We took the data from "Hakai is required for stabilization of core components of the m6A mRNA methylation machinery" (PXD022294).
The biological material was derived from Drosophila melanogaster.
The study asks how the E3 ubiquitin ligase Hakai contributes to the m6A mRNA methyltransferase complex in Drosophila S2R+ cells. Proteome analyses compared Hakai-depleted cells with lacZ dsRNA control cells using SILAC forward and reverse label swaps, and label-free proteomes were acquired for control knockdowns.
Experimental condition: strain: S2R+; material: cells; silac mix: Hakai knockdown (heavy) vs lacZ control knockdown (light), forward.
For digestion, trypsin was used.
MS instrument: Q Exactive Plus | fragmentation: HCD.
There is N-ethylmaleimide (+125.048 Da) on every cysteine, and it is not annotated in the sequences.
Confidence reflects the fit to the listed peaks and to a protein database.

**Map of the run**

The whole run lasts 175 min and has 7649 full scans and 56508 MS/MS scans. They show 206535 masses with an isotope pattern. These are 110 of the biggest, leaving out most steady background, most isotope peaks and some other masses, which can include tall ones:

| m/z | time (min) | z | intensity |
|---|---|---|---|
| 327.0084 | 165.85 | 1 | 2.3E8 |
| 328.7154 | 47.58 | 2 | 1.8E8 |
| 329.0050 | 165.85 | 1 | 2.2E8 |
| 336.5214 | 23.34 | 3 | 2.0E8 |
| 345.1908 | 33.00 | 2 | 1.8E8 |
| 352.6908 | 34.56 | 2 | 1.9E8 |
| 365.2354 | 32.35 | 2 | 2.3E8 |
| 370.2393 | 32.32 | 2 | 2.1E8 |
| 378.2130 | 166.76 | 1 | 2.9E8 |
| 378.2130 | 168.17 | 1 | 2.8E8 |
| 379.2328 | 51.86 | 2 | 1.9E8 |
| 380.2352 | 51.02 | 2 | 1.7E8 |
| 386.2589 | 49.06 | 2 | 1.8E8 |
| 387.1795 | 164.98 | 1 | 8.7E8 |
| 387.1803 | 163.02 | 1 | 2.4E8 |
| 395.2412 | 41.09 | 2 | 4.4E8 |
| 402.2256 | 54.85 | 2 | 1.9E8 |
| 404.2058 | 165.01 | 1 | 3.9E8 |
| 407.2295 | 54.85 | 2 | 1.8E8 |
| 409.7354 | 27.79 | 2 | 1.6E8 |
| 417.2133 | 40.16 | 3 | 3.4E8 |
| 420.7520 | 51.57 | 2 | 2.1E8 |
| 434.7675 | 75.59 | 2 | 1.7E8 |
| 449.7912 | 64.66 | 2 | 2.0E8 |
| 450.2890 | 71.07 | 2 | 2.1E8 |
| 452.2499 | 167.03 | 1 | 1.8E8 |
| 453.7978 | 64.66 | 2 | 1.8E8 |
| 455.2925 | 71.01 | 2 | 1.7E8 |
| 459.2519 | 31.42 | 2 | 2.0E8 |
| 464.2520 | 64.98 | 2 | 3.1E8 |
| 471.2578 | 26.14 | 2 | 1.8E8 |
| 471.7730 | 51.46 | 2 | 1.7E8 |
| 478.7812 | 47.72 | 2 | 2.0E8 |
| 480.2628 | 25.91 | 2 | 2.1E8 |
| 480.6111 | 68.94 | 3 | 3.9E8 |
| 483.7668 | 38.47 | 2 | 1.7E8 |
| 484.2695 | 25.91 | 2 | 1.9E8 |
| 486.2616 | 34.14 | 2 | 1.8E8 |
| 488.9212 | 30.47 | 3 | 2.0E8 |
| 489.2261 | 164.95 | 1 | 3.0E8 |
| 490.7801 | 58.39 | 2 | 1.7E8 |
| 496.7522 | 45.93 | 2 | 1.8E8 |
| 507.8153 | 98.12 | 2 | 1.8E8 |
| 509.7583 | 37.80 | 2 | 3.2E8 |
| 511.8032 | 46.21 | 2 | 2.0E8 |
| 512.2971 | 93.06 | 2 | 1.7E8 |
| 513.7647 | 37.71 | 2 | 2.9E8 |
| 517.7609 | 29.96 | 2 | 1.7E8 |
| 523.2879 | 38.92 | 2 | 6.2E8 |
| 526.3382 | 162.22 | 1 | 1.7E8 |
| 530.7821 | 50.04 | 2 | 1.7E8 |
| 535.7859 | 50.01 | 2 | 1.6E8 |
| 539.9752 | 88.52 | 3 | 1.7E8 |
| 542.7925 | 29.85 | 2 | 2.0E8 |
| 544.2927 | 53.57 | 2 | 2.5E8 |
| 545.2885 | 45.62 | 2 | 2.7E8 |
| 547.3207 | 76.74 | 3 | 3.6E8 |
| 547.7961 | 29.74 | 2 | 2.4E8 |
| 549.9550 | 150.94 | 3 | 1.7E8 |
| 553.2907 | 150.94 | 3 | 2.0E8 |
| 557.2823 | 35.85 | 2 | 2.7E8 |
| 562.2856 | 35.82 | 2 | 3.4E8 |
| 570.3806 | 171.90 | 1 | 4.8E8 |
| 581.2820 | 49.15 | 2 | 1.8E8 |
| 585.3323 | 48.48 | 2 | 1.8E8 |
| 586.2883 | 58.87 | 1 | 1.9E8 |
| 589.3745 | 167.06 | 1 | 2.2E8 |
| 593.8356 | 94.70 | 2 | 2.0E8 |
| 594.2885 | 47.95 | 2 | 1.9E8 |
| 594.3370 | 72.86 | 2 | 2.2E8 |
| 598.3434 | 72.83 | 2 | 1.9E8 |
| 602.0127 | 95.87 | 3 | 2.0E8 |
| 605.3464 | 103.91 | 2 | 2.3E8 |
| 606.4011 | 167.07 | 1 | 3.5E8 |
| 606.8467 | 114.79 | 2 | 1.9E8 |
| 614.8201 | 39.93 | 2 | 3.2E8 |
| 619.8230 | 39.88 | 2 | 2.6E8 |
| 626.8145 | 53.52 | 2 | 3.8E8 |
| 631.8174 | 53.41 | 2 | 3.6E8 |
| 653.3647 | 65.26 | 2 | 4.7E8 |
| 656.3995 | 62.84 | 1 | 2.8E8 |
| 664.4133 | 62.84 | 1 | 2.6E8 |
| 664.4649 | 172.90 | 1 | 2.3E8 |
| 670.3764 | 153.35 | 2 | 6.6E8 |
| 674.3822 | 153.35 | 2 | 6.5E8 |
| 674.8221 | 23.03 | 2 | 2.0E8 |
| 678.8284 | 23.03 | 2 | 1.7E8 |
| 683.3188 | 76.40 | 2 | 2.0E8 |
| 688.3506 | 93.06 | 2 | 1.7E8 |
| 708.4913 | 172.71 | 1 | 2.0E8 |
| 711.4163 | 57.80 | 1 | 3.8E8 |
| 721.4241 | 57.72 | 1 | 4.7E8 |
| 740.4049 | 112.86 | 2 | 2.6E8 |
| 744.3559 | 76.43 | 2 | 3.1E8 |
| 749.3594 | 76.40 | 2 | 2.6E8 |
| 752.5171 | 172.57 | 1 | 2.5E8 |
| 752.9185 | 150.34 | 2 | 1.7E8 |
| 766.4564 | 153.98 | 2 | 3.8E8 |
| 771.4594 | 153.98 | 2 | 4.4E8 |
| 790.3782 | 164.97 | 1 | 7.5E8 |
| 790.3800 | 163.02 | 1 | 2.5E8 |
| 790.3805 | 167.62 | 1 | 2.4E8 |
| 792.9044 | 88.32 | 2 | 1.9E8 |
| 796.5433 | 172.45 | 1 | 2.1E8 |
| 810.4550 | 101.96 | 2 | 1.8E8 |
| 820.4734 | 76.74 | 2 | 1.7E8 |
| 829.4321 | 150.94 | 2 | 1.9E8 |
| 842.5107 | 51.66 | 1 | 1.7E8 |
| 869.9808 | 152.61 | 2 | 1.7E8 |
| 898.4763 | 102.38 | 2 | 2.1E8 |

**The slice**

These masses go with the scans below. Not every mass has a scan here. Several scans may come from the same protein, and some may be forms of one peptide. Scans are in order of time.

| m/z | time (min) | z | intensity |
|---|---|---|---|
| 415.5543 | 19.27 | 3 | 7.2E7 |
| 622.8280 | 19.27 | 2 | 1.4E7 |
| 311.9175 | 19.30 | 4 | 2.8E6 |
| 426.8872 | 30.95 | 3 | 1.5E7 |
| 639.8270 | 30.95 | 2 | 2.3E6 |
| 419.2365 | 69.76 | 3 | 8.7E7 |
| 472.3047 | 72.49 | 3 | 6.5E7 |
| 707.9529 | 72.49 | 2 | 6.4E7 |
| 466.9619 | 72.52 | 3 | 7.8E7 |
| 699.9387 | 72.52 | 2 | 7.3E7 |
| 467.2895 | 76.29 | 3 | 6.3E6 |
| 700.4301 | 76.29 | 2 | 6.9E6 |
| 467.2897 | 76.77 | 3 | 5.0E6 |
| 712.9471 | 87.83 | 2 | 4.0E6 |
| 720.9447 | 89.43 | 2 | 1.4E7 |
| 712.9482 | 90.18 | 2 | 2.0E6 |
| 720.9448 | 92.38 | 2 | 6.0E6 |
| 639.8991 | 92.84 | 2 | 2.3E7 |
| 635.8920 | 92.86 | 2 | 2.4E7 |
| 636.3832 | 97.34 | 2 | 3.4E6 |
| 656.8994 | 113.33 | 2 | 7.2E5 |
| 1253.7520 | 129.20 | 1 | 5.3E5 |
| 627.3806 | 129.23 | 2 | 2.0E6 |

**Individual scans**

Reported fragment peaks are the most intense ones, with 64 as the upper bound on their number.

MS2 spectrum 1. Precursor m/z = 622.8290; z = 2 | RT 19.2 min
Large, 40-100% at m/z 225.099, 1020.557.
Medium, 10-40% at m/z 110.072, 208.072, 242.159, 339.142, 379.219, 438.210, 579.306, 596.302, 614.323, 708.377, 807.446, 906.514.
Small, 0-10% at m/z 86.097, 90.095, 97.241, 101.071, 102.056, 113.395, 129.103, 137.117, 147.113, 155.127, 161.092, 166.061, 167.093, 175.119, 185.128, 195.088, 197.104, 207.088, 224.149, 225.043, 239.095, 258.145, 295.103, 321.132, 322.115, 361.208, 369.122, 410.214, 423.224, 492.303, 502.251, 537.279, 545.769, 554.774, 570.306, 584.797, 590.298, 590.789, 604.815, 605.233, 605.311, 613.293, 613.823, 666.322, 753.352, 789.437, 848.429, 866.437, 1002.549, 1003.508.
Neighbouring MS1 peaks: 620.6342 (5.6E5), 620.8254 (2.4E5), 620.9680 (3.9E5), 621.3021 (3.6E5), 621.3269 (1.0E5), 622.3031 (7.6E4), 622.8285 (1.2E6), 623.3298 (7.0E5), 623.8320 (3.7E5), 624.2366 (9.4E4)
Marked peaks: 86.10: immonium L/I | 102.06: immonium E | 110.07: immonium H | 137.12: y1-H2O | 155.13: y1 | 197.10: a2 | 207.09: b2-H2O | 224.15: y2-H2O | 225.10: b2 | 242.16: y2 | 321.13: b3-H2O | 322.12: b3-NH3 | 339.14: b3 | 361.21: y3-H2O | 379.22: y3 | 410.21: a4 | 438.21: b4 | 492.30: y4 | 502.25: b9(2+) | 537.28: b5 | 545.77: b10(2+) | 570.31: y10-H2O(2+) | 579.31: y10(2+) | 613.82: p-H2O(2+) | 614.32: p-H2O(2+) iso1 | 666.32: b6 | 708.38: y6 | 753.35: b7 | 789.44: y7-H2O | 807.45: y7 | 848.43: b8-H2O | 866.44: b8 | 906.51: y8 | 1002.55: y9-H2O | 1020.56: y9
Best candidate: SHNVVESLHSK[Label:13C(6)15N(2)]
Assignment confidence: near certain
From: T-complex protein 1 subunit epsilon (CCT5, Q7KKI0)

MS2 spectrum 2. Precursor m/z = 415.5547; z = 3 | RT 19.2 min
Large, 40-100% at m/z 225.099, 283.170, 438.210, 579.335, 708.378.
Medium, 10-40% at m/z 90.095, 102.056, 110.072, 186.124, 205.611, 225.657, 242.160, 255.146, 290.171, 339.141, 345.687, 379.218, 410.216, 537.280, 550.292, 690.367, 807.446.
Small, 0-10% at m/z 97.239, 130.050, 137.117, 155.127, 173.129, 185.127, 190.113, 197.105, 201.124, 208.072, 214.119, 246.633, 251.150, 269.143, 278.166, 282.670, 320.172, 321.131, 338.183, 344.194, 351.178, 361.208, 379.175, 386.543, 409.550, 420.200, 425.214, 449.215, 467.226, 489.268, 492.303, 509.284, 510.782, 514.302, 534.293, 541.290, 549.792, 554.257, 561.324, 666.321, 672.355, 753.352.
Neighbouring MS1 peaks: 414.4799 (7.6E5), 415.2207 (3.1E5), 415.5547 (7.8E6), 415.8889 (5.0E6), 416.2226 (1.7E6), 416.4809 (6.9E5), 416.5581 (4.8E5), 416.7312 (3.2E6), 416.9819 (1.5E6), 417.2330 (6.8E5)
The same neutral mass as scan 1, at another charge and at about the same time. The peaks in common include that scan's b6, b7, y1, y2, y3, y4, y6 and y7.
Marked peaks: 102.06: immonium E | 110.07: immonium H | 137.12: y1-H2O | 155.13: y1 | 173.13: SL-CO internal | 186.12: NV-CO internal | 190.11: y3(2+) | 197.11: a2 | 201.12: SL internal | 214.12: NV internal | 225.10: b2 | 242.16: y2 | 251.15: LH internal | 269.14: b5(2+) | 290.17: y5(2+) | 320.17: SLH-H2O internal | 321.13: b3-H2O | 338.18: SLH internal | 339.14: b3 | 345.69: y6-H2O(2+) | 351.18: HNV internal | 361.21: y3-H2O | 379.22: y3 | 386.54: y10(3+) | 409.55: p-H2O(3+) | 410.22: a4 | 420.20: b4-H2O | 425.21: b8-NH3(2+) | 438.21: b4 | 467.23: ESLH internal | 492.30: y4 | 509.28: a5 | 510.78: y9(2+) | 537.28: b5 | 561.32: y5-H2O | 579.34: y5 | 666.32: b6 | 690.37: y6-H2O | 708.38: y6 | 753.35: b7 | 807.45: y7
Best candidate: SHNVVESLHSK[Label:13C(6)15N(2)]
Assignment confidence: near certain
From: T-complex protein 1 subunit epsilon (CCT5, Q7KKI0)

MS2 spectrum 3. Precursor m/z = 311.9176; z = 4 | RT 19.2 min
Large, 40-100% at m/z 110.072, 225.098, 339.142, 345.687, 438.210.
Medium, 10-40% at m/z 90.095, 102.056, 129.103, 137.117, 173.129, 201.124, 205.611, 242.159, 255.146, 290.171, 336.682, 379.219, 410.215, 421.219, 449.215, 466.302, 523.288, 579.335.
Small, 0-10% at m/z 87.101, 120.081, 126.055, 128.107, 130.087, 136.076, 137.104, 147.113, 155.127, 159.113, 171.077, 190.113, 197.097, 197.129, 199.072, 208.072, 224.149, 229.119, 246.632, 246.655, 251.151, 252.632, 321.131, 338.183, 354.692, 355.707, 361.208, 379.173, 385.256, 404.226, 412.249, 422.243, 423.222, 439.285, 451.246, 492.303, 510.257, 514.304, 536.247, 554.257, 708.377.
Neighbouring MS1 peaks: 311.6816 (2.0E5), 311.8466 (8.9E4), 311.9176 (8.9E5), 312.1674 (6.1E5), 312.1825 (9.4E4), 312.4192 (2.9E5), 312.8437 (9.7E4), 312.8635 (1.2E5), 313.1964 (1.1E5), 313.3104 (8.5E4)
The same neutral mass as scan 2, in a different charge state and at about the same time. The peaks in common include that scan's y1, y2, y3, y3(2+), y4, y5, y5(2+) and y6.
Marked peaks: 102.06: immonium E | 110.07: immonium H | 137.12: y1-H2O | 155.13: y1 | 173.13: SL-CO internal | 190.11: y3(2+) | 201.12: SL internal | 224.15: y2-H2O | 225.10: b2 | 229.12: VE internal | 242.16: y2 | 246.66: y4(2+) | 251.15: LH internal | 290.17: y5(2+) | 321.13: b3-H2O | 338.18: SLH internal | 339.14: b3 | 345.69: y6-H2O(2+) | 354.69: y6(2+) | 361.21: y3-H2O | 379.22: y3 | 404.23: y7(2+) | 410.22: a4 | 438.21: b4 | 492.30: y4 | 579.34: y5 | 708.38: y6
Best candidate: SHNVVESLHSK[Label:13C(6)15N(2)]
Assignment confidence: near certain
From: T-complex protein 1 subunit epsilon (CCT5, Q7KKI0)

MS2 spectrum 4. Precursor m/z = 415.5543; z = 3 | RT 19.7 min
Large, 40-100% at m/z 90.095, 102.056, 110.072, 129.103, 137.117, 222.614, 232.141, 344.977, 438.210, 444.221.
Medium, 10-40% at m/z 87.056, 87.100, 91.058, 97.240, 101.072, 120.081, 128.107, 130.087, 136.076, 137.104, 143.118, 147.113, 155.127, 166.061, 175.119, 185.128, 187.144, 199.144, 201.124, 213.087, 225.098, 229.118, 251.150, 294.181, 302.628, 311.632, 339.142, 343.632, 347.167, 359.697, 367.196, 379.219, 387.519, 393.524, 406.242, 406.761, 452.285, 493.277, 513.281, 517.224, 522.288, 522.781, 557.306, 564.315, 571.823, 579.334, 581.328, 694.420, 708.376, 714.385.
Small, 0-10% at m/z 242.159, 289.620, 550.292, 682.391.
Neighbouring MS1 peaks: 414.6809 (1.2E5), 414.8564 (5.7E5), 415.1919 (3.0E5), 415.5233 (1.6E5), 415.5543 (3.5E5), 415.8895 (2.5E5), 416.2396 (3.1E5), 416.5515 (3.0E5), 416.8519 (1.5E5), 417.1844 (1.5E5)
Same neutral mass as scan 3, at another charge and at about the same time. Shared peaks include that scan's b2, b3, b4, y1, y2, y3, y5 and y6.
Marked peaks: 87.06: immonium N | 102.06: immonium E | 110.07: immonium H | 137.12: y1-H2O | 155.13: y1 | 225.10: b2 | 242.16: y2 | 339.14: b3 | 379.22: y3 | 438.21: b4 | 579.33: y5 | 708.38: y6
Best candidate: SHNVVESLHSK[Label:13C(6)15N(2)]
Assignment confidence: very likely
From: T-complex protein 1 subunit epsilon (CCT5, Q7KKI0)

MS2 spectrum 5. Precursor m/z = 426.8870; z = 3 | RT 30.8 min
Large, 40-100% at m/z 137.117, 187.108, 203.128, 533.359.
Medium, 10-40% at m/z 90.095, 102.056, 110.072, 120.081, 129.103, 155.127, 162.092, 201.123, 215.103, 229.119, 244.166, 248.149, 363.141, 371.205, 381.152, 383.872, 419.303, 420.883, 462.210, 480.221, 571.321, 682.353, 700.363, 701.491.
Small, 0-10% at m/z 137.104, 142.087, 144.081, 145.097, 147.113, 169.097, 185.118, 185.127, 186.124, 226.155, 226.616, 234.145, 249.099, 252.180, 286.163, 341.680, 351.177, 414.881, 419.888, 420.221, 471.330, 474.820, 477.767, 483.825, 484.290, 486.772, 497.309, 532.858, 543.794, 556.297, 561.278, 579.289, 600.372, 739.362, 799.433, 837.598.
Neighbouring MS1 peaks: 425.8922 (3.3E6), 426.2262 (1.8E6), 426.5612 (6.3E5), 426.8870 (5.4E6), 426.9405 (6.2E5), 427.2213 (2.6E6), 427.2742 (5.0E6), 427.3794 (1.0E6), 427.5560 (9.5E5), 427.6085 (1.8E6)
Marked peaks: 102.06: a1 | 110.07: immonium H | 129.10: y1-H2O | 147.11: y1 | 234.15: y2 | 249.10: b2-H2O | 286.16: y5(2+) | 341.68: y6-H2O(2+) | 351.18: HNV internal | 363.14: b3-H2O | 371.21: y3 | 381.15: b3 | 383.87: y10(3+) | 420.88: p-H2O(3+) | 462.21: b4-H2O | 480.22: b4 | 484.29: y4 | 561.28: b5-H2O | 571.32: y5 | 579.29: b5 | 682.35: y6-H2O | 700.36: y6 | 799.43: y7
Best candidate: [Acetyl]-SHNVVESLHSK
Assignment confidence: very likely
From: T-complex protein 1 subunit epsilon (CCT5, Q7KKI0)

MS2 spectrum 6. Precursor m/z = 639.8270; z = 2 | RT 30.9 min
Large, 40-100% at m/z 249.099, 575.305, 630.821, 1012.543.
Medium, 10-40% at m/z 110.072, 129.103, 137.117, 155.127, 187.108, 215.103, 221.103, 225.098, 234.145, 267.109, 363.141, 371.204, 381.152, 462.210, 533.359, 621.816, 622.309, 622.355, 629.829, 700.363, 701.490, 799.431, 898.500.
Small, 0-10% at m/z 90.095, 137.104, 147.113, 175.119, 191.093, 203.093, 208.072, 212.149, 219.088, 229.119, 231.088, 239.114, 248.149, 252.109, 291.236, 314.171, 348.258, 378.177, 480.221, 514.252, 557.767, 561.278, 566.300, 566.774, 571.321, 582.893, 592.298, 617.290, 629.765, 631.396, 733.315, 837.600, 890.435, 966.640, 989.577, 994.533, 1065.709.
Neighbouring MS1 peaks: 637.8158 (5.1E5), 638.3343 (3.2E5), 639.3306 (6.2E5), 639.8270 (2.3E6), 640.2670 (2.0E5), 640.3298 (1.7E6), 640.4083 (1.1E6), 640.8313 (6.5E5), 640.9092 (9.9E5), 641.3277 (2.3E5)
Same neutral mass as scan 5, at another charge and at about the same time. Recurring here: scan 5's b3, b4, y1, y2, y3, y5, y6 and y7.
Marked peaks: 110.07: immonium H | 129.10: y1-H2O | 147.11: y1 | 225.10: HS internal | 229.12: VE internal | 234.15: y2 | 239.11: a2 | 249.10: b2-H2O | 252.11: HN internal | 267.11: b2 | 363.14: b3-H2O | 371.20: y3 | 381.15: b3 | 462.21: b4-H2O | 480.22: b4 | 514.25: b9-H2O(2+) | 557.77: b10-H2O(2+) | 561.28: b5-H2O | 566.30: y10-H2O(2+) | 566.77: b10(2+) | 571.32: y5 | 575.31: y10(2+) | 630.82: p-H2O(2+) | 700.36: y6 | 799.43: y7 | 890.44: b8-H2O | 898.50: y8 | 994.53: y9-H2O | 1012.54: y9
Best candidate: [Acetyl]-SHNVVESLHSK
Assignment confidence: likely
From: T-complex protein 1 subunit epsilon (CCT5, Q7KKI0), if the peptide is right

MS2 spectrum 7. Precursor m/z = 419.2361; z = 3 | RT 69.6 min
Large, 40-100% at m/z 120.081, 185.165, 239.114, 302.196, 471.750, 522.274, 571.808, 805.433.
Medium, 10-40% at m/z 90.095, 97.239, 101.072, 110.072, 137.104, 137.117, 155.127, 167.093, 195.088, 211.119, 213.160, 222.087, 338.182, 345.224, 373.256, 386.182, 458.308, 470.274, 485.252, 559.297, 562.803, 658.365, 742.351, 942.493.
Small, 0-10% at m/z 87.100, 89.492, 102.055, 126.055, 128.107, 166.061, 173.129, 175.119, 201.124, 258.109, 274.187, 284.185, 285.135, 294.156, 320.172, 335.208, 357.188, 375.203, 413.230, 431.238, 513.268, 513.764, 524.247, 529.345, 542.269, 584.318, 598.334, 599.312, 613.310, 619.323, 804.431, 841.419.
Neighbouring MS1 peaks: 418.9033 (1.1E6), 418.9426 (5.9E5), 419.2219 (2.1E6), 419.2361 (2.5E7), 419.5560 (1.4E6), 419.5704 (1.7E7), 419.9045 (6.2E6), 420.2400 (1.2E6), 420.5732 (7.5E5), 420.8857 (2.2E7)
Marked peaks: nothing assigned
Best candidate: unassigned

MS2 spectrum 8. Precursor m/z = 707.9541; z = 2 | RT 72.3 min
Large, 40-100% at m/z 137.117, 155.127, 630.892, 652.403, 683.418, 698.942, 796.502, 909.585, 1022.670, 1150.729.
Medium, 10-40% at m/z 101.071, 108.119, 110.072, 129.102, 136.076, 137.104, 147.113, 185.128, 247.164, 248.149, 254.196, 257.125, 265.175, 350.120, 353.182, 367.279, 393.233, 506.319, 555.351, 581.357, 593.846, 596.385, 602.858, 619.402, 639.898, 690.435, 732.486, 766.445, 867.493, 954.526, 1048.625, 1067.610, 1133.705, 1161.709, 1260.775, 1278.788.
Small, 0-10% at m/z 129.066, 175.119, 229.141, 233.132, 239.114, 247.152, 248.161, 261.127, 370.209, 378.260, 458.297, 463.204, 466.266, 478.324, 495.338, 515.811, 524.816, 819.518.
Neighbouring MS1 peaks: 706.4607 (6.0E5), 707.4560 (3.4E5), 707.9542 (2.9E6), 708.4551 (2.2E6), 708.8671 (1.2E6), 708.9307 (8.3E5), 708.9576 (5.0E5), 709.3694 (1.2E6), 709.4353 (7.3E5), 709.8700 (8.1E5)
Marked peaks: 101.07: immonium Q | 137.12: y1-H2O | 155.13: y1 | 247.16: b2-H2O | 248.15: b2-NH3 | 254.20: y2 | 257.13: QQ internal | 265.18: b2 | 367.28: y3 | 370.21: QQI internal | 393.23: b3 | 478.32: a4 | 495.34: y4 | 506.32: b4 | 515.81: b9-H2O(2+) | 524.82: b9(2+) | 581.36: b10(2+) | 596.39: y5 | 619.40: b5 | 630.89: b11(2+) | 639.90: y11(2+) | 683.42: y6 | 698.94: p-H2O(2+) | 732.49: b6 | 796.50: y7 | 819.52: b7 | 909.59: y8 | 1022.67: y9 | 1048.63: b9 | 1133.71: y10-NH3 | 1150.73: y10 | 1161.71: b10 | 1260.78: b11 | 1278.79: y11
Best candidate: K[Label:13C(6)15N(2)]QQILLSTQLVK[Label:13C(6)15N(2)]
Assignment confidence: near certain
From: T-complex protein 1 subunit epsilon (CCT5, Q7KKI0)

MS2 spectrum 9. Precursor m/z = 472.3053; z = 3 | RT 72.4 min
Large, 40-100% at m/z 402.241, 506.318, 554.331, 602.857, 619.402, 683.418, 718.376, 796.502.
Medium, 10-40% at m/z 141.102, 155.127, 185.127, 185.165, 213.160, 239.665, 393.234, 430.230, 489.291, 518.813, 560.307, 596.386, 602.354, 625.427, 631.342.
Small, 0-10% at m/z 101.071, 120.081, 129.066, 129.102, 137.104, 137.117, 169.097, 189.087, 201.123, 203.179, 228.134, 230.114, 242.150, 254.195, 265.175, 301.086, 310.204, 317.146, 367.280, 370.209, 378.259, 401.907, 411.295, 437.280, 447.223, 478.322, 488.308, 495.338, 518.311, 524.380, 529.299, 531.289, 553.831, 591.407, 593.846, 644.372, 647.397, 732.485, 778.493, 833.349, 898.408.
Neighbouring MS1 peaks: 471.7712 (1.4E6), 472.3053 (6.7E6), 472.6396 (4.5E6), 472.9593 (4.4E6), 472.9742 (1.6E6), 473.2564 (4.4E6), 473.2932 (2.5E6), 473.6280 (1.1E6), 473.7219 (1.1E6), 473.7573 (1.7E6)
Same neutral mass as scan 8, in a different charge state and at about the same time. Recurring here: that scan's b6, y1, y2, y3, y4, y5, y6 and y7.
Marked peaks: 101.07: immonium Q | 137.12: y1-H2O | 155.13: y1 | 254.20: y2 | 265.18: b2 | 310.20: b5(2+) | 317.15: STQ internal | 367.28: y3 | 370.21: QQI internal | 393.23: b3 | 430.23: LSTQ internal | 478.32: a4 | 488.31: b4-H2O | 489.29: b4-NH3 | 495.34: y4 | 506.32: b4 | 591.41: a5 | 596.39: y5 | 619.40: b5 | 683.42: y6 | 732.49: b6 | 778.49: y7-H2O | 796.50: y7
Best candidate: K[Label:13C(6)15N(2)]QQILLSTQLVK[Label:13C(6)15N(2)]
Assignment confidence: near certain
From: T-complex protein 1 subunit epsilon (CCT5, Q7KKI0)

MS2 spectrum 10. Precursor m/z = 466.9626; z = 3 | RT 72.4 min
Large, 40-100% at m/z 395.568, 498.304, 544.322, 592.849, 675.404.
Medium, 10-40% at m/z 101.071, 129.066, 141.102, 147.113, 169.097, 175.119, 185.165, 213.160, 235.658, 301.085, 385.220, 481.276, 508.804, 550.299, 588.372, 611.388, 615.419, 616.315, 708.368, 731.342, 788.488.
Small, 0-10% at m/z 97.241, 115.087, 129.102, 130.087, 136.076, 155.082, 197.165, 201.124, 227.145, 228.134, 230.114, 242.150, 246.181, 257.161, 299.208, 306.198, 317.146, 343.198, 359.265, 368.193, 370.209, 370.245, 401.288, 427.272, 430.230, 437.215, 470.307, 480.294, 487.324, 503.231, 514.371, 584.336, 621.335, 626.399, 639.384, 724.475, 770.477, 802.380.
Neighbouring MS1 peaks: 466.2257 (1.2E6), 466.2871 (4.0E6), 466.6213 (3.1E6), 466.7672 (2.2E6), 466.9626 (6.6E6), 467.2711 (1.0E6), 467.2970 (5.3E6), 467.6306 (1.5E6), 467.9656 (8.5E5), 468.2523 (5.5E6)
Marked peaks: 101.07: immonium Q | 129.10: y1-H2O | 130.09: y1-NH3 | 147.11: y1 | 246.18: y2 | 257.16: b2 | 306.20: b5(2+) | 317.15: STQ internal | 343.20: TQL internal | 359.27: y3 | 368.19: b3-NH3 | 370.21: QQI internal | 385.22: b3 | 430.23: LSTQ internal | 470.31: a4 | 480.29: b4-H2O | 481.28: b4-NH3 | 487.32: y4 | 498.30: b4 | 588.37: y5 | 611.39: b5 | 675.40: y6 | 724.48: b6 | 770.48: y7-H2O | 788.49: y7
Best candidate: KQQILLSTQLVK
Assignment confidence: near certain
From: T-complex protein 1 subunit epsilon (CCT5, Q7KKI0)

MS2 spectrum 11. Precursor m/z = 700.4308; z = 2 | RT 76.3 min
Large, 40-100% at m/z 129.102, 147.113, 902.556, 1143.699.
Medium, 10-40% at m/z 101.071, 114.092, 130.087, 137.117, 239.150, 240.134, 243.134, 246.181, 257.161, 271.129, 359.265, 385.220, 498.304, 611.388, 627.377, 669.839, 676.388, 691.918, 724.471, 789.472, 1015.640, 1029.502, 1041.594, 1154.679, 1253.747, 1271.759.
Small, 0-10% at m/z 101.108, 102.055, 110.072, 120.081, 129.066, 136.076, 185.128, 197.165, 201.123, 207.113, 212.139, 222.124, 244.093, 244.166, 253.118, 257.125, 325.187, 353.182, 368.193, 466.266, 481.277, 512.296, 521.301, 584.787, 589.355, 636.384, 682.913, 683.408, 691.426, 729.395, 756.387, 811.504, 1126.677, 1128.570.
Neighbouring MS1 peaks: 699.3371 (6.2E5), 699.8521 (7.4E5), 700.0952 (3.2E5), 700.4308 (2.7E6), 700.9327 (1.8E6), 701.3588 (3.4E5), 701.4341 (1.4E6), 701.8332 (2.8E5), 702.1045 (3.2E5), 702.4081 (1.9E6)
Relative to scan 10, this peptide measures about 0.98 Da heavier. The peaks in common include that scan's b2, b3, b4, b5, b6, y1, y2 and y3. Shifted by that mass: scan 10's y5 to 589.36, y6 to 676.39, y7 to 789.47.
Marked peaks: 101.07: immonium Q | 101.11: a1 | 129.10: y1-H2O | 130.09: y1-NH3 | 147.11: y1 | 201.12: LS internal | 239.15: b2-H2O | 240.13: b2-NH3 | 243.13: Q[Deamidated]L internal | 246.18: y2 | 257.13: QQ internal | 257.16: b2 | 359.27: y3 | 368.19: b3-NH3 | 385.22: b3 | 481.28: b4-NH3 | 498.30: b4 | 512.30: b9-H2O(2+) | 521.30: b9(2+) | 589.36: y5 | 611.39: b5 | 627.38: b11(2+) | 636.38: y11(2+) | 676.39: y6 | 691.43: p-H2O(2+) | 691.92: p-NH3(2+) | 724.47: b6 | 789.47: y7 | 811.50: b7 | 902.56: y8 | 1015.64: y9 | 1041.59: b9 | 1126.68: y10-NH3 | 1143.70: y10 | 1154.68: b10 | 1253.75: b11 | 1271.76: y11
Best candidate: KQQILLSTQ[Deamidated]LVK
Assignment confidence: near certain
From: T-complex protein 1 subunit epsilon (CCT5, Q7KKI0)

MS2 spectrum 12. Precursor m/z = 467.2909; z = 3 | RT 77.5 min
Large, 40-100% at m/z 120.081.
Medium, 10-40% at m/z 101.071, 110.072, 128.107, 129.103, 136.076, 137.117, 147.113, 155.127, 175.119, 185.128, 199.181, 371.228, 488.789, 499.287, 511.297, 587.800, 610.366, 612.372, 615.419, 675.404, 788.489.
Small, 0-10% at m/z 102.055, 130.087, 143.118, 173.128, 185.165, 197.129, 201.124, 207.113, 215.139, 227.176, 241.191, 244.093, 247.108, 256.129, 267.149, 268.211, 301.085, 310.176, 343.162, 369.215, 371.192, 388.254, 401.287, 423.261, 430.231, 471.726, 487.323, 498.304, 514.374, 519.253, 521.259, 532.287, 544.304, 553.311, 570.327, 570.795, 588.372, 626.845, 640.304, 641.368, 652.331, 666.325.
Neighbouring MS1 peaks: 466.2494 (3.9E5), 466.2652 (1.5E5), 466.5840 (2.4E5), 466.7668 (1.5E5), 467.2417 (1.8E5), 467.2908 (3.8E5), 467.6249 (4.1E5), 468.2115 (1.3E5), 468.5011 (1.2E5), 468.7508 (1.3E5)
Against scan 10, the neutral mass is about 0.98 Da heavier. Recurring here: that scan's y1, y4, y5, y6 and y7. Moved by the same mass: scan 10's b4 to 499.29, b5 to 612.37.
Marked peaks: 101.07: immonium Q | 129.10: y1-H2O | 130.09: y1-NH3 | 147.11: y1 | 487.32: y4 | 499.29: b4 | 588.37: y5 | 612.37: b5 | 675.40: y6 | 788.49: y7
Best candidate: KQ[Deamidated]QILLSTQLVK
Assignment confidence: toss-up
Other contenders: KQQ[Deamidated]ILLSTQLVK (toss-up)
The peaks do not settle the modification site.
From: T-complex protein 1 subunit epsilon (CCT5, Q7KKI0)

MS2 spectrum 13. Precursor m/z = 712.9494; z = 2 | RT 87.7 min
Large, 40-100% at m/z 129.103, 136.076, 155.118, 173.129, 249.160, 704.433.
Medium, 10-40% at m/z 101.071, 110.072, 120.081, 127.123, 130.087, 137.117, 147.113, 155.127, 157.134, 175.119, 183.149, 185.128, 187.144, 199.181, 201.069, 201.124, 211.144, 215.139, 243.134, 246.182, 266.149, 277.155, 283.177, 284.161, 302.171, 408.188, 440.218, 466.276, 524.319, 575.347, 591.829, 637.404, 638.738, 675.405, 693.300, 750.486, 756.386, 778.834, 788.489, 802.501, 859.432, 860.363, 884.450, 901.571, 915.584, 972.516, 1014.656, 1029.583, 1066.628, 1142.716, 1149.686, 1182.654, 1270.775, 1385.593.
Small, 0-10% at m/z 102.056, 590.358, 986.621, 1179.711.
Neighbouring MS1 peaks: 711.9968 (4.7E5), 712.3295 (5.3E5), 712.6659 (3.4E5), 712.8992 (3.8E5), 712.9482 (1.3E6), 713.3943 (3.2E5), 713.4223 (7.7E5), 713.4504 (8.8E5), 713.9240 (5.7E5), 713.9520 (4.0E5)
Relative to scan 10, this peptide measures about 26.02 Da heavier. Recurring here: that scan's y1, y2, y6 and y7. Shifted by that mass: scan 10's b2 to 283.18, b4 to 524.32, b5 to 637.40, b6 to 750.49.
Marked peaks: 101.07: immonium Q | 127.12: a1 | 129.10: y1-H2O | 130.09: y1-NH3 | 147.11: y1 | 155.12: b1 | 246.18: y2 | 266.15: b2-NH3 | 283.18: b2 | 284.16: LST-H2O internal | 302.17: LST internal | 524.32: b4 | 590.36: b10(2+) | 637.40: b5 | 675.41: y6 | 704.43: p-NH3(2+) | 750.49: b6 | 788.49: y7 | 901.57: y8 | 1014.66: y9 | 1066.63: b9 | 1142.72: y10 | 1179.71: b10 | 1270.78: y11
Best candidate: [Delta:H(2)C(2)]-KQQILLSTQLVK
Assignment confidence: very likely
From: T-complex protein 1 subunit epsilon (CCT5, Q7KKI0)

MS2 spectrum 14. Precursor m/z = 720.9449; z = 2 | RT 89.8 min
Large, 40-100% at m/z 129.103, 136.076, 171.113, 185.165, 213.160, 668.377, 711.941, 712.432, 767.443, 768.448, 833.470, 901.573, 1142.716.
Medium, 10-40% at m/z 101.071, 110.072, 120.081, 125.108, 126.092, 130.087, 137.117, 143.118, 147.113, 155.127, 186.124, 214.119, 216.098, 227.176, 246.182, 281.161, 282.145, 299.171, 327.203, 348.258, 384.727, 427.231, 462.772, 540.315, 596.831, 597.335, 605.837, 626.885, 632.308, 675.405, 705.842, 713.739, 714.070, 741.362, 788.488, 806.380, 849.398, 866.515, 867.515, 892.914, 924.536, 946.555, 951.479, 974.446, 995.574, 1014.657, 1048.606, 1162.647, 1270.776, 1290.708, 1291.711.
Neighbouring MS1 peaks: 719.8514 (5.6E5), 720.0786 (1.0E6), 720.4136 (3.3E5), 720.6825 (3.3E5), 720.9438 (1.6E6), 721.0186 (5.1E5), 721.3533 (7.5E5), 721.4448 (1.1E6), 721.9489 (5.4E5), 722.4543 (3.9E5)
Compared with scan 10, the neutral mass is about 42.01 Da heavier. Recurring here: scan 10's y1, y2, y6 and y7. Shifted by that mass: scan 10's b2 to 299.17, b3 to 427.23, b4 to 540.32.
Marked peaks: 101.07: immonium Q | 129.10: y1-H2O | 130.09: y1-NH3 | 143.12: a1 | 147.11: y1 | 171.11: b1 | 246.18: y2 | 281.16: b2-H2O | 282.15: b2-NH3 | 299.17: b2 | 427.23: b3 | 540.32: b4 | 626.89: y11-H2O(2+) | 675.41: y6 | 711.94: p-H2O(2+) | 712.43: p-NH3(2+) | 788.49: y7 | 901.57: y8 | 1014.66: y9 | 1142.72: y10 | 1270.78: y11
Best candidate: [Acetyl]-KQQILLSTQLVK
Assignment confidence: very likely
From: T-complex protein 1 subunit epsilon (CCT5, Q7KKI0)

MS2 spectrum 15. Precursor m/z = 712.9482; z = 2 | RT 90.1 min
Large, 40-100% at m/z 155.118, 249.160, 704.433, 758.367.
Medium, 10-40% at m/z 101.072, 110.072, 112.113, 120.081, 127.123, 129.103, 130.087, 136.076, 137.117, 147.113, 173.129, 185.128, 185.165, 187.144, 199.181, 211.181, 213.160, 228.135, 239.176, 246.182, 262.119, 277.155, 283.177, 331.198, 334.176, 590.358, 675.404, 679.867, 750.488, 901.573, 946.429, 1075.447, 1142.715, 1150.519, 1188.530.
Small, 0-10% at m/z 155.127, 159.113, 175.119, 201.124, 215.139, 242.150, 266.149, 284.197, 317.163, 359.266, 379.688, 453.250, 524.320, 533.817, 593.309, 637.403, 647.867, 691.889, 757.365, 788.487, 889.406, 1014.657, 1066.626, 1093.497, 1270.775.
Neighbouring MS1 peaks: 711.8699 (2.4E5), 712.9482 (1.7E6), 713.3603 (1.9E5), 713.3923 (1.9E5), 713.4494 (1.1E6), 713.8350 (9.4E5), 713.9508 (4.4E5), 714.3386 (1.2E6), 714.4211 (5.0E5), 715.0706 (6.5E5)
Same precursor as scan 13, but 2 min later. Shared peaks include scan 13's y1, y2, y6, y7, y8, y9, y10 and y11.
Marked peaks: 101.07: immonium Q | 127.12: a1 | 129.10: y1-H2O | 130.09: y1-NH3 | 147.11: y1 | 155.12: b1 | 246.18: y2 | 266.15: b2-NH3 | 283.18: b2 | 359.27: y3 | 524.32: b4 | 533.82: b9(2+) | 590.36: b10(2+) | 637.40: b5 | 675.40: y6 | 704.43: p-NH3(2+) | 750.49: b6 | 788.49: y7 | 901.57: y8 | 1014.66: y9 | 1066.63: b9 | 1142.72: y10 | 1270.78: y11
Best candidate: [Delta:H(2)C(2)]-KQQILLSTQLVK
Assignment confidence: very likely
From: T-complex protein 1 subunit epsilon (CCT5, Q7KKI0)

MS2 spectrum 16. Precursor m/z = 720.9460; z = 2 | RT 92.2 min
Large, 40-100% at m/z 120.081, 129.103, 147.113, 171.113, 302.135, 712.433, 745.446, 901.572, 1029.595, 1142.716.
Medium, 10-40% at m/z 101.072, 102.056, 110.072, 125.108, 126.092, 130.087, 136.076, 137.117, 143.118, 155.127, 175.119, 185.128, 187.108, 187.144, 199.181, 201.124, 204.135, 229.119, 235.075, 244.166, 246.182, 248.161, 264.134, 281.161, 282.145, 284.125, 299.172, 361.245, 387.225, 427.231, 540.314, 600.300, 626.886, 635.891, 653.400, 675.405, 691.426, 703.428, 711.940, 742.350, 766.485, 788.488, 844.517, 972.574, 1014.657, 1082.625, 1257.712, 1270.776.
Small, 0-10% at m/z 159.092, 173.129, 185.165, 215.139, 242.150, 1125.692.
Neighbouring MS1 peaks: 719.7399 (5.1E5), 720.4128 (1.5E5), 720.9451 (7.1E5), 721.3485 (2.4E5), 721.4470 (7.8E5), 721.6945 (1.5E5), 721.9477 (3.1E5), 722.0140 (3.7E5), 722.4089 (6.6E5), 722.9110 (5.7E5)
The same precursor as scan 14, but 2 min later. Shared peaks include scan 14's y1, y2, y6, y7, y8, y9, y10 and y11.
Marked peaks: 101.07: immonium Q | 129.10: y1-H2O | 130.09: y1-NH3 | 143.12: a1 | 147.11: y1 | 171.11: b1 | 173.13: LS-CO internal | 201.12: LS internal | 242.15: QI internal | 246.18: y2 | 281.16: b2-H2O | 282.15: b2-NH3 | 299.17: b2 | 427.23: b3 | 540.31: b4 | 626.89: y11-H2O(2+) | 635.89: y11(2+) | 653.40: b5 | 675.41: y6 | 711.94: p-H2O(2+) | 712.43: p-NH3(2+) | 766.49: b6 | 788.49: y7 | 901.57: y8 | 1014.66: y9 | 1082.63: b9 | 1125.69: y10-NH3 | 1142.72: y10 | 1270.78: y11
Best candidate: [Acetyl]-KQQILLSTQLVK
Assignment confidence: very likely
From: T-complex protein 1 subunit epsilon (CCT5, Q7KKI0)

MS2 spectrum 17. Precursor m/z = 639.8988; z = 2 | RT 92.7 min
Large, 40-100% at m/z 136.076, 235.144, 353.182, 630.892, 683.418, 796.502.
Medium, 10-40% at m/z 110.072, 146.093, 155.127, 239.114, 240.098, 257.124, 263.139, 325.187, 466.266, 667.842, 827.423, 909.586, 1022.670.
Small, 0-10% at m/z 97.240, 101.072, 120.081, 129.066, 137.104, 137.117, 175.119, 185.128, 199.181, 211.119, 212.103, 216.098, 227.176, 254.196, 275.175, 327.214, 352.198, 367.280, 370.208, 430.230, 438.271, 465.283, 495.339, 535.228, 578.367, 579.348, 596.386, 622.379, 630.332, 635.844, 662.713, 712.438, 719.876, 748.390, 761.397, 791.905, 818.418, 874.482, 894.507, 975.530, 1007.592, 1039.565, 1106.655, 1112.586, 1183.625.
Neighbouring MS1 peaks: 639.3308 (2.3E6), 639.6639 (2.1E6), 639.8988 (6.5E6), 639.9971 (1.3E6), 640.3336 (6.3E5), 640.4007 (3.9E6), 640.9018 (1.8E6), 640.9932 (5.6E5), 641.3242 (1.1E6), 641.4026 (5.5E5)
Compared with scan 8, the neutral mass is about 136.11 Da lighter. Recurring here: that scan's y1, y2, y3, y4, y7, y8 and y9. Moved by the same mass: scan 8's b3 to 257.12 (b2 here), b4 to 370.21 (b3 here).
Marked peaks: 101.07: a1 | 137.12: y1-H2O | 155.13: y1 | 199.18: IL-CO internal | 227.18: IL internal | 239.11: b2-H2O | 240.10: b2-NH3 | 254.20: y2 | 257.12: b2 | 352.20: b3-H2O | 353.18: b3-NH3 | 367.28: y3 | 370.21: b3 | 430.23: LSTQ internal | 465.28: b4-H2O | 466.27: b4-NH3 | 495.34: y4 | 578.37: b5-H2O | 579.35: b5-NH3 | 630.89: p-H2O(2+) | 796.50: y7 | 894.51: b8-H2O | 909.59: y8 | 1007.59: b9-H2O | 1022.67: y9 | 1106.66: b10-H2O
Best candidate: QQILLSTQLVK[Label:13C(6)15N(2)]
Assignment confidence: near certain
From: T-complex protein 1 subunit epsilon (CCT5, Q7KKI0)

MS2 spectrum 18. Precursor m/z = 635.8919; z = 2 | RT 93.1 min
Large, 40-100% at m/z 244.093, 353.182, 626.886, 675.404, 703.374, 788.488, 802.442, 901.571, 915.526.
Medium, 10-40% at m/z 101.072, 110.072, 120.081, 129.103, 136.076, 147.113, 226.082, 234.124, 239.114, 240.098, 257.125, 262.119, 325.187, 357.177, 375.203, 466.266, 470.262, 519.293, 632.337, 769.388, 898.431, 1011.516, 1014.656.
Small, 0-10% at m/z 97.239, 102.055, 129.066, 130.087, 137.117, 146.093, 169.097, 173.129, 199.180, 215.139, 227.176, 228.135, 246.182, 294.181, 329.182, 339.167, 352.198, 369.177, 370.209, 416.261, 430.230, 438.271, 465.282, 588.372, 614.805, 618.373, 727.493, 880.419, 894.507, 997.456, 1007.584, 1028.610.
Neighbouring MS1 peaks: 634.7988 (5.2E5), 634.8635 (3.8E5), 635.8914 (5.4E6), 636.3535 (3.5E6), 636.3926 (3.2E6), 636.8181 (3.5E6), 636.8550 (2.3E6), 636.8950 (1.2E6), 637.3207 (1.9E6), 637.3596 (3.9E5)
Compared with scan 17, the neutral mass is about 8.01 Da lighter. Shared peaks include that scan's b2 and b3. Shifted by that mass: that scan's y1 to 147.11, y2 to 246.18, y7 to 788.49, y8 to 901.57, y9 to 1014.66.
Marked peaks: 101.07: a1 | 129.10: y1-H2O | 130.09: y1-NH3 | 147.11: y1 | 199.18: IL-CO internal | 227.18: IL internal | 239.11: b2-H2O | 240.10: b2-NH3 | 246.18: y2 | 257.13: b2 | 352.20: b3-H2O | 353.18: b3-NH3 | 370.21: b3 | 430.23: LSTQ internal | 465.28: b4-H2O | 466.27: b4-NH3 | 588.37: y5 | 626.89: p-H2O(2+) | 675.40: y6 | 788.49: y7 | 894.51: b8-H2O | 901.57: y8 | 1007.58: b9-H2O | 1014.66: y9
Best candidate: QQILLSTQLVK
Assignment confidence: near certain
From: T-complex protein 1 subunit epsilon (CCT5, Q7KKI0)

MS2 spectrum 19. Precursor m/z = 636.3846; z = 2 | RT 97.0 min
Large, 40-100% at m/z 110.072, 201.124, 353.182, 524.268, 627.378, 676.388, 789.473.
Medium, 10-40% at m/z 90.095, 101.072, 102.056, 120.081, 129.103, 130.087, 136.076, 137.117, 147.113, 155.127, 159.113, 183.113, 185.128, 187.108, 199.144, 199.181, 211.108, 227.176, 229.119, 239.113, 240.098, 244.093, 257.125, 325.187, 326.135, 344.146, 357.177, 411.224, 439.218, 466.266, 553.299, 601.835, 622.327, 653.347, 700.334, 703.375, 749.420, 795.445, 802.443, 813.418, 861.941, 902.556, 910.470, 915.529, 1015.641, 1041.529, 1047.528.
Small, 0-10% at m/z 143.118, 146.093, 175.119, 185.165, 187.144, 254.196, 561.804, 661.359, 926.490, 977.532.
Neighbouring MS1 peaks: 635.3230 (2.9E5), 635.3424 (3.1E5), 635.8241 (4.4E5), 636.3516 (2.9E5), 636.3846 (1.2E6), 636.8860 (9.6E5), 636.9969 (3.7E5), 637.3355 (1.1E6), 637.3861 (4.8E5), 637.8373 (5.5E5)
Compared with scan 18, the neutral mass is about 0.99 Da heavier. The peaks in common include scan 18's b2 and y1. Shifted by that mass: that scan's y6 to 676.39, y7 to 789.47, y8 to 902.56, y9 to 1015.64.
Marked peaks: 101.07: a1 | 129.10: y1-H2O | 130.09: y1-NH3 | 147.11: y1 | 239.11: b2-H2O | 240.10: b2-NH3 | 257.13: b2 | 353.18: b3-NH3 | 466.27: b4-NH3 | 627.38: p-H2O(2+) | 676.39: y6 | 789.47: y7 | 902.56: y8 | 1015.64: y9
Best candidate: QQILLSTQ[Deamidated]LVK
Assignment confidence: very likely
From: T-complex protein 1 subunit epsilon (CCT5, Q7KKI0)

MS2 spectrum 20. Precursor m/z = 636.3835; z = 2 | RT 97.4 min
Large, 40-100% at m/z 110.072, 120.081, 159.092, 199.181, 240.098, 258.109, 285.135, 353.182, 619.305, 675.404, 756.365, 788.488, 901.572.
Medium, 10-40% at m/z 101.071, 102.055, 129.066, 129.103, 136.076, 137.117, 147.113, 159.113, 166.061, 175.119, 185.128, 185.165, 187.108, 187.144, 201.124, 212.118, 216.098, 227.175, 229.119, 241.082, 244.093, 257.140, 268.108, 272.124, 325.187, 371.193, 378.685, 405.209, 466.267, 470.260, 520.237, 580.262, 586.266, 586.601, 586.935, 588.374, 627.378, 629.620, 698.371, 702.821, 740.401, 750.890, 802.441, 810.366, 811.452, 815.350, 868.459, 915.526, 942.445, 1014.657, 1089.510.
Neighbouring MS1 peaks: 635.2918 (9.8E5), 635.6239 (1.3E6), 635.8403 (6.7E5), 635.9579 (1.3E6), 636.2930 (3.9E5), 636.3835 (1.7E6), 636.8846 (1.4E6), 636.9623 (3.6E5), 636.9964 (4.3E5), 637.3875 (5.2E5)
Against scan 18, this peptide measures about 0.98 Da heavier. The peaks in common include scan 18's y1, y5, y6, y7, y8 and y9. Moved by the same mass: scan 18's b2 to 258.11, b3 to 371.19.
Marked peaks: 101.07: immonium Q | 102.06: a1 | 129.10: y1-H2O | 147.11: y1 | 240.10: b2-H2O | 241.08: b2-NH3 | 258.11: b2 | 353.18: b3-H2O | 371.19: b3 | 466.27: b4-H2O | 588.37: y5 | 627.38: p-H2O(2+) | 675.40: y6 | 788.49: y7 | 901.57: y8 | 1014.66: y9
Best candidate: Q[Deamidated]QILLSTQLVK
Assignment confidence: very likely
Other contenders: QQ[Deamidated]ILLSTQLVK (long shot)
The peaks do not settle the modification site.
From: T-complex protein 1 subunit epsilon (CCT5, Q7KKI0)

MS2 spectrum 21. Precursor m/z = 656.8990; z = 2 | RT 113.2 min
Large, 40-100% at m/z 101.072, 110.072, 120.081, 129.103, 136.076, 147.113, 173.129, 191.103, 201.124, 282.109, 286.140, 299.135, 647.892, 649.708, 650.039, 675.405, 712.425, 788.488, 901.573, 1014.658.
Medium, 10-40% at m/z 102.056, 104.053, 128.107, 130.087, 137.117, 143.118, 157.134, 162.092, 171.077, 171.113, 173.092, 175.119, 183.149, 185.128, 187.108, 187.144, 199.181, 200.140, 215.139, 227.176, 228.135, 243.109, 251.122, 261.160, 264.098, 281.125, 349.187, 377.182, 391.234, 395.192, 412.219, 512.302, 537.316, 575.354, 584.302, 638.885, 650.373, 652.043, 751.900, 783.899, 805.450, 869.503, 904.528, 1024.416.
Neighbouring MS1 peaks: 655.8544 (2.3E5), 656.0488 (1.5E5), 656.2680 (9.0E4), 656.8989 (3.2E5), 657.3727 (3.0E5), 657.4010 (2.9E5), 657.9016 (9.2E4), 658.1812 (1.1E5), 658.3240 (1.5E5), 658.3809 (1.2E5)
Relative to scan 18, the neutral mass is about 42.01 Da heavier. Shared peaks include scan 18's y1, y6, y7, y8 and y9. Moved by the same mass: scan 18's b2 to 299.14, b3 to 412.22.
Marked peaks: 101.07: immonium Q | 129.10: y1-H2O | 130.09: y1-NH3 | 147.11: y1 | 171.08: b1 | 281.13: b2-H2O | 282.11: b2-NH3 | 299.14: b2 | 395.19: b3-NH3 | 412.22: b3 | 647.89: p-H2O(2+) | 675.41: y6 | 788.49: y7 | 901.57: y8 | 1014.66: y9
Best candidate: [Acetyl]-QQILLSTQLVK
Assignment confidence: very likely
From: T-complex protein 1 subunit epsilon (CCT5, Q7KKI0)

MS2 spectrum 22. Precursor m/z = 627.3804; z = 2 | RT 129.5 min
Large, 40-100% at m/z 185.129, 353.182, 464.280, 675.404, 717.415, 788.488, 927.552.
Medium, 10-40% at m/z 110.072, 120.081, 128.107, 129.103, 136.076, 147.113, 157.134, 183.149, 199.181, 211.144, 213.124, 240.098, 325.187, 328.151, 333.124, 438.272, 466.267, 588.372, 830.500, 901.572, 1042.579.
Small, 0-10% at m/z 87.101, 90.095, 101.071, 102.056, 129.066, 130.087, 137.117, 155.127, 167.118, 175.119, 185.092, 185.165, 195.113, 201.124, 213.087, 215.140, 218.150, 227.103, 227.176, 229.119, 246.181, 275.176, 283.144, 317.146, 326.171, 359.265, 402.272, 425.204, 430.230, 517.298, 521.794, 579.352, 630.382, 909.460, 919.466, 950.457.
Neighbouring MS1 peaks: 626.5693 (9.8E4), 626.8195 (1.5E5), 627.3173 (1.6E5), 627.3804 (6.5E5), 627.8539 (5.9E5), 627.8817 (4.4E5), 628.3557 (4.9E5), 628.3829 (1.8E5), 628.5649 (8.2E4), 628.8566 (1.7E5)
Relative to scan 18, this peptide measures about 17.02 Da lighter. Shared peaks include that scan's y1, y2, y5, y6, y7 and y8. Moved by the same mass: that scan's b2 to 240.10, b3 to 353.18.
Marked peaks: 101.07: immonium Q | 129.10: y1-H2O | 130.09: y1-NH3 | 147.11: y1 | 240.10: b2 | 246.18: y2 | 317.15: STQ internal | 325.19: a3 | 353.18: b3 | 359.27: y3 | 430.23: LSTQ internal | 438.27: a4 | 466.27: b4 | 579.35: b5 | 588.37: y5 | 675.40: y6 | 788.49: y7 | 901.57: y8
Best candidate: [Gln->pyro-Glu]-QQILLSTQLVK
Assignment confidence: near certain
From: T-complex protein 1 subunit epsilon (CCT5, Q7KKI0)

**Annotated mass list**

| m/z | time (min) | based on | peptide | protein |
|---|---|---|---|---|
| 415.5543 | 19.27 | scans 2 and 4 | SHNVVESLHSK[Label:13C(6)15N(2)] | CCT5 |
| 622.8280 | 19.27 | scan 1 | SHNVVESLHSK[Label:13C(6)15N(2)] | CCT5 |
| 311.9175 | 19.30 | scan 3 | SHNVVESLHSK[Label:13C(6)15N(2)] | CCT5 |
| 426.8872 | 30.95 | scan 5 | [Acetyl]-SHNVVESLHSK | CCT5 |
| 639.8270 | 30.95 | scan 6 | [Acetyl]-SHNVVESLHSK (uncertain) | CCT5, if the peptide is right |
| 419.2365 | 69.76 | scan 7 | unknown | - |
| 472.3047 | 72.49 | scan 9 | K[Label:13C(6)15N(2)]QQILLSTQLVK[Label:13C(6)15N(2)] | CCT5 |
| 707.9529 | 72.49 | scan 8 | K[Label:13C(6)15N(2)]QQILLSTQLVK[Label:13C(6)15N(2)] | CCT5 |
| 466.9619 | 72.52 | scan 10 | KQQILLSTQLVK | CCT5 |
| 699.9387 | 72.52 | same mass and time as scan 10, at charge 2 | KQQILLSTQLVK | CCT5 |
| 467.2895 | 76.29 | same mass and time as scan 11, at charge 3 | KQQILLSTQ[Deamidated]LVK | CCT5 |
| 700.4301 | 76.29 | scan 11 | KQQILLSTQ[Deamidated]LVK | CCT5 |
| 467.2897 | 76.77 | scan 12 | KQ[Deamidated]QILLSTQLVK (site uncertain) | CCT5 |
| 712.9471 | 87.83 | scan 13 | [Delta:H(2)C(2)]-KQQILLSTQLVK | CCT5 |
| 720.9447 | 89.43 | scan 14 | [Acetyl]-KQQILLSTQLVK | CCT5 |
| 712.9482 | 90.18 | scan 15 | [Delta:H(2)C(2)]-KQQILLSTQLVK | CCT5 |
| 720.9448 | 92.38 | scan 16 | [Acetyl]-KQQILLSTQLVK | CCT5 |
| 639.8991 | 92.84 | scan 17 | QQILLSTQLVK[Label:13C(6)15N(2)] | CCT5 |
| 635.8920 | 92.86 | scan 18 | QQILLSTQLVK | CCT5 |
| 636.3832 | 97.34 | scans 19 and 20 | QQILLSTQ[Deamidated]LVK | CCT5 |
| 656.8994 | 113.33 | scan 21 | [Acetyl]-QQILLSTQLVK | CCT5 |
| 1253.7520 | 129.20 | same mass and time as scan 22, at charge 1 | [Gln->pyro-Glu]-QQILLSTQLVK | CCT5 |
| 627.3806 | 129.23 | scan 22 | [Gln->pyro-Glu]-QQILLSTQLVK | CCT5 |

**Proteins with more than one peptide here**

- Scans 1, 2, 3, 4, 5, 8, 9, 10, 11, 12, 13, 14, 15, 16, 17, 18, 19, 20, 21 and 22: 3 peptides of T-complex protein 1 subunit epsilon (CCT5, Q7KKI0). These scans cover residues 504-526 of its 542 residues. Scan 6 may belong here too.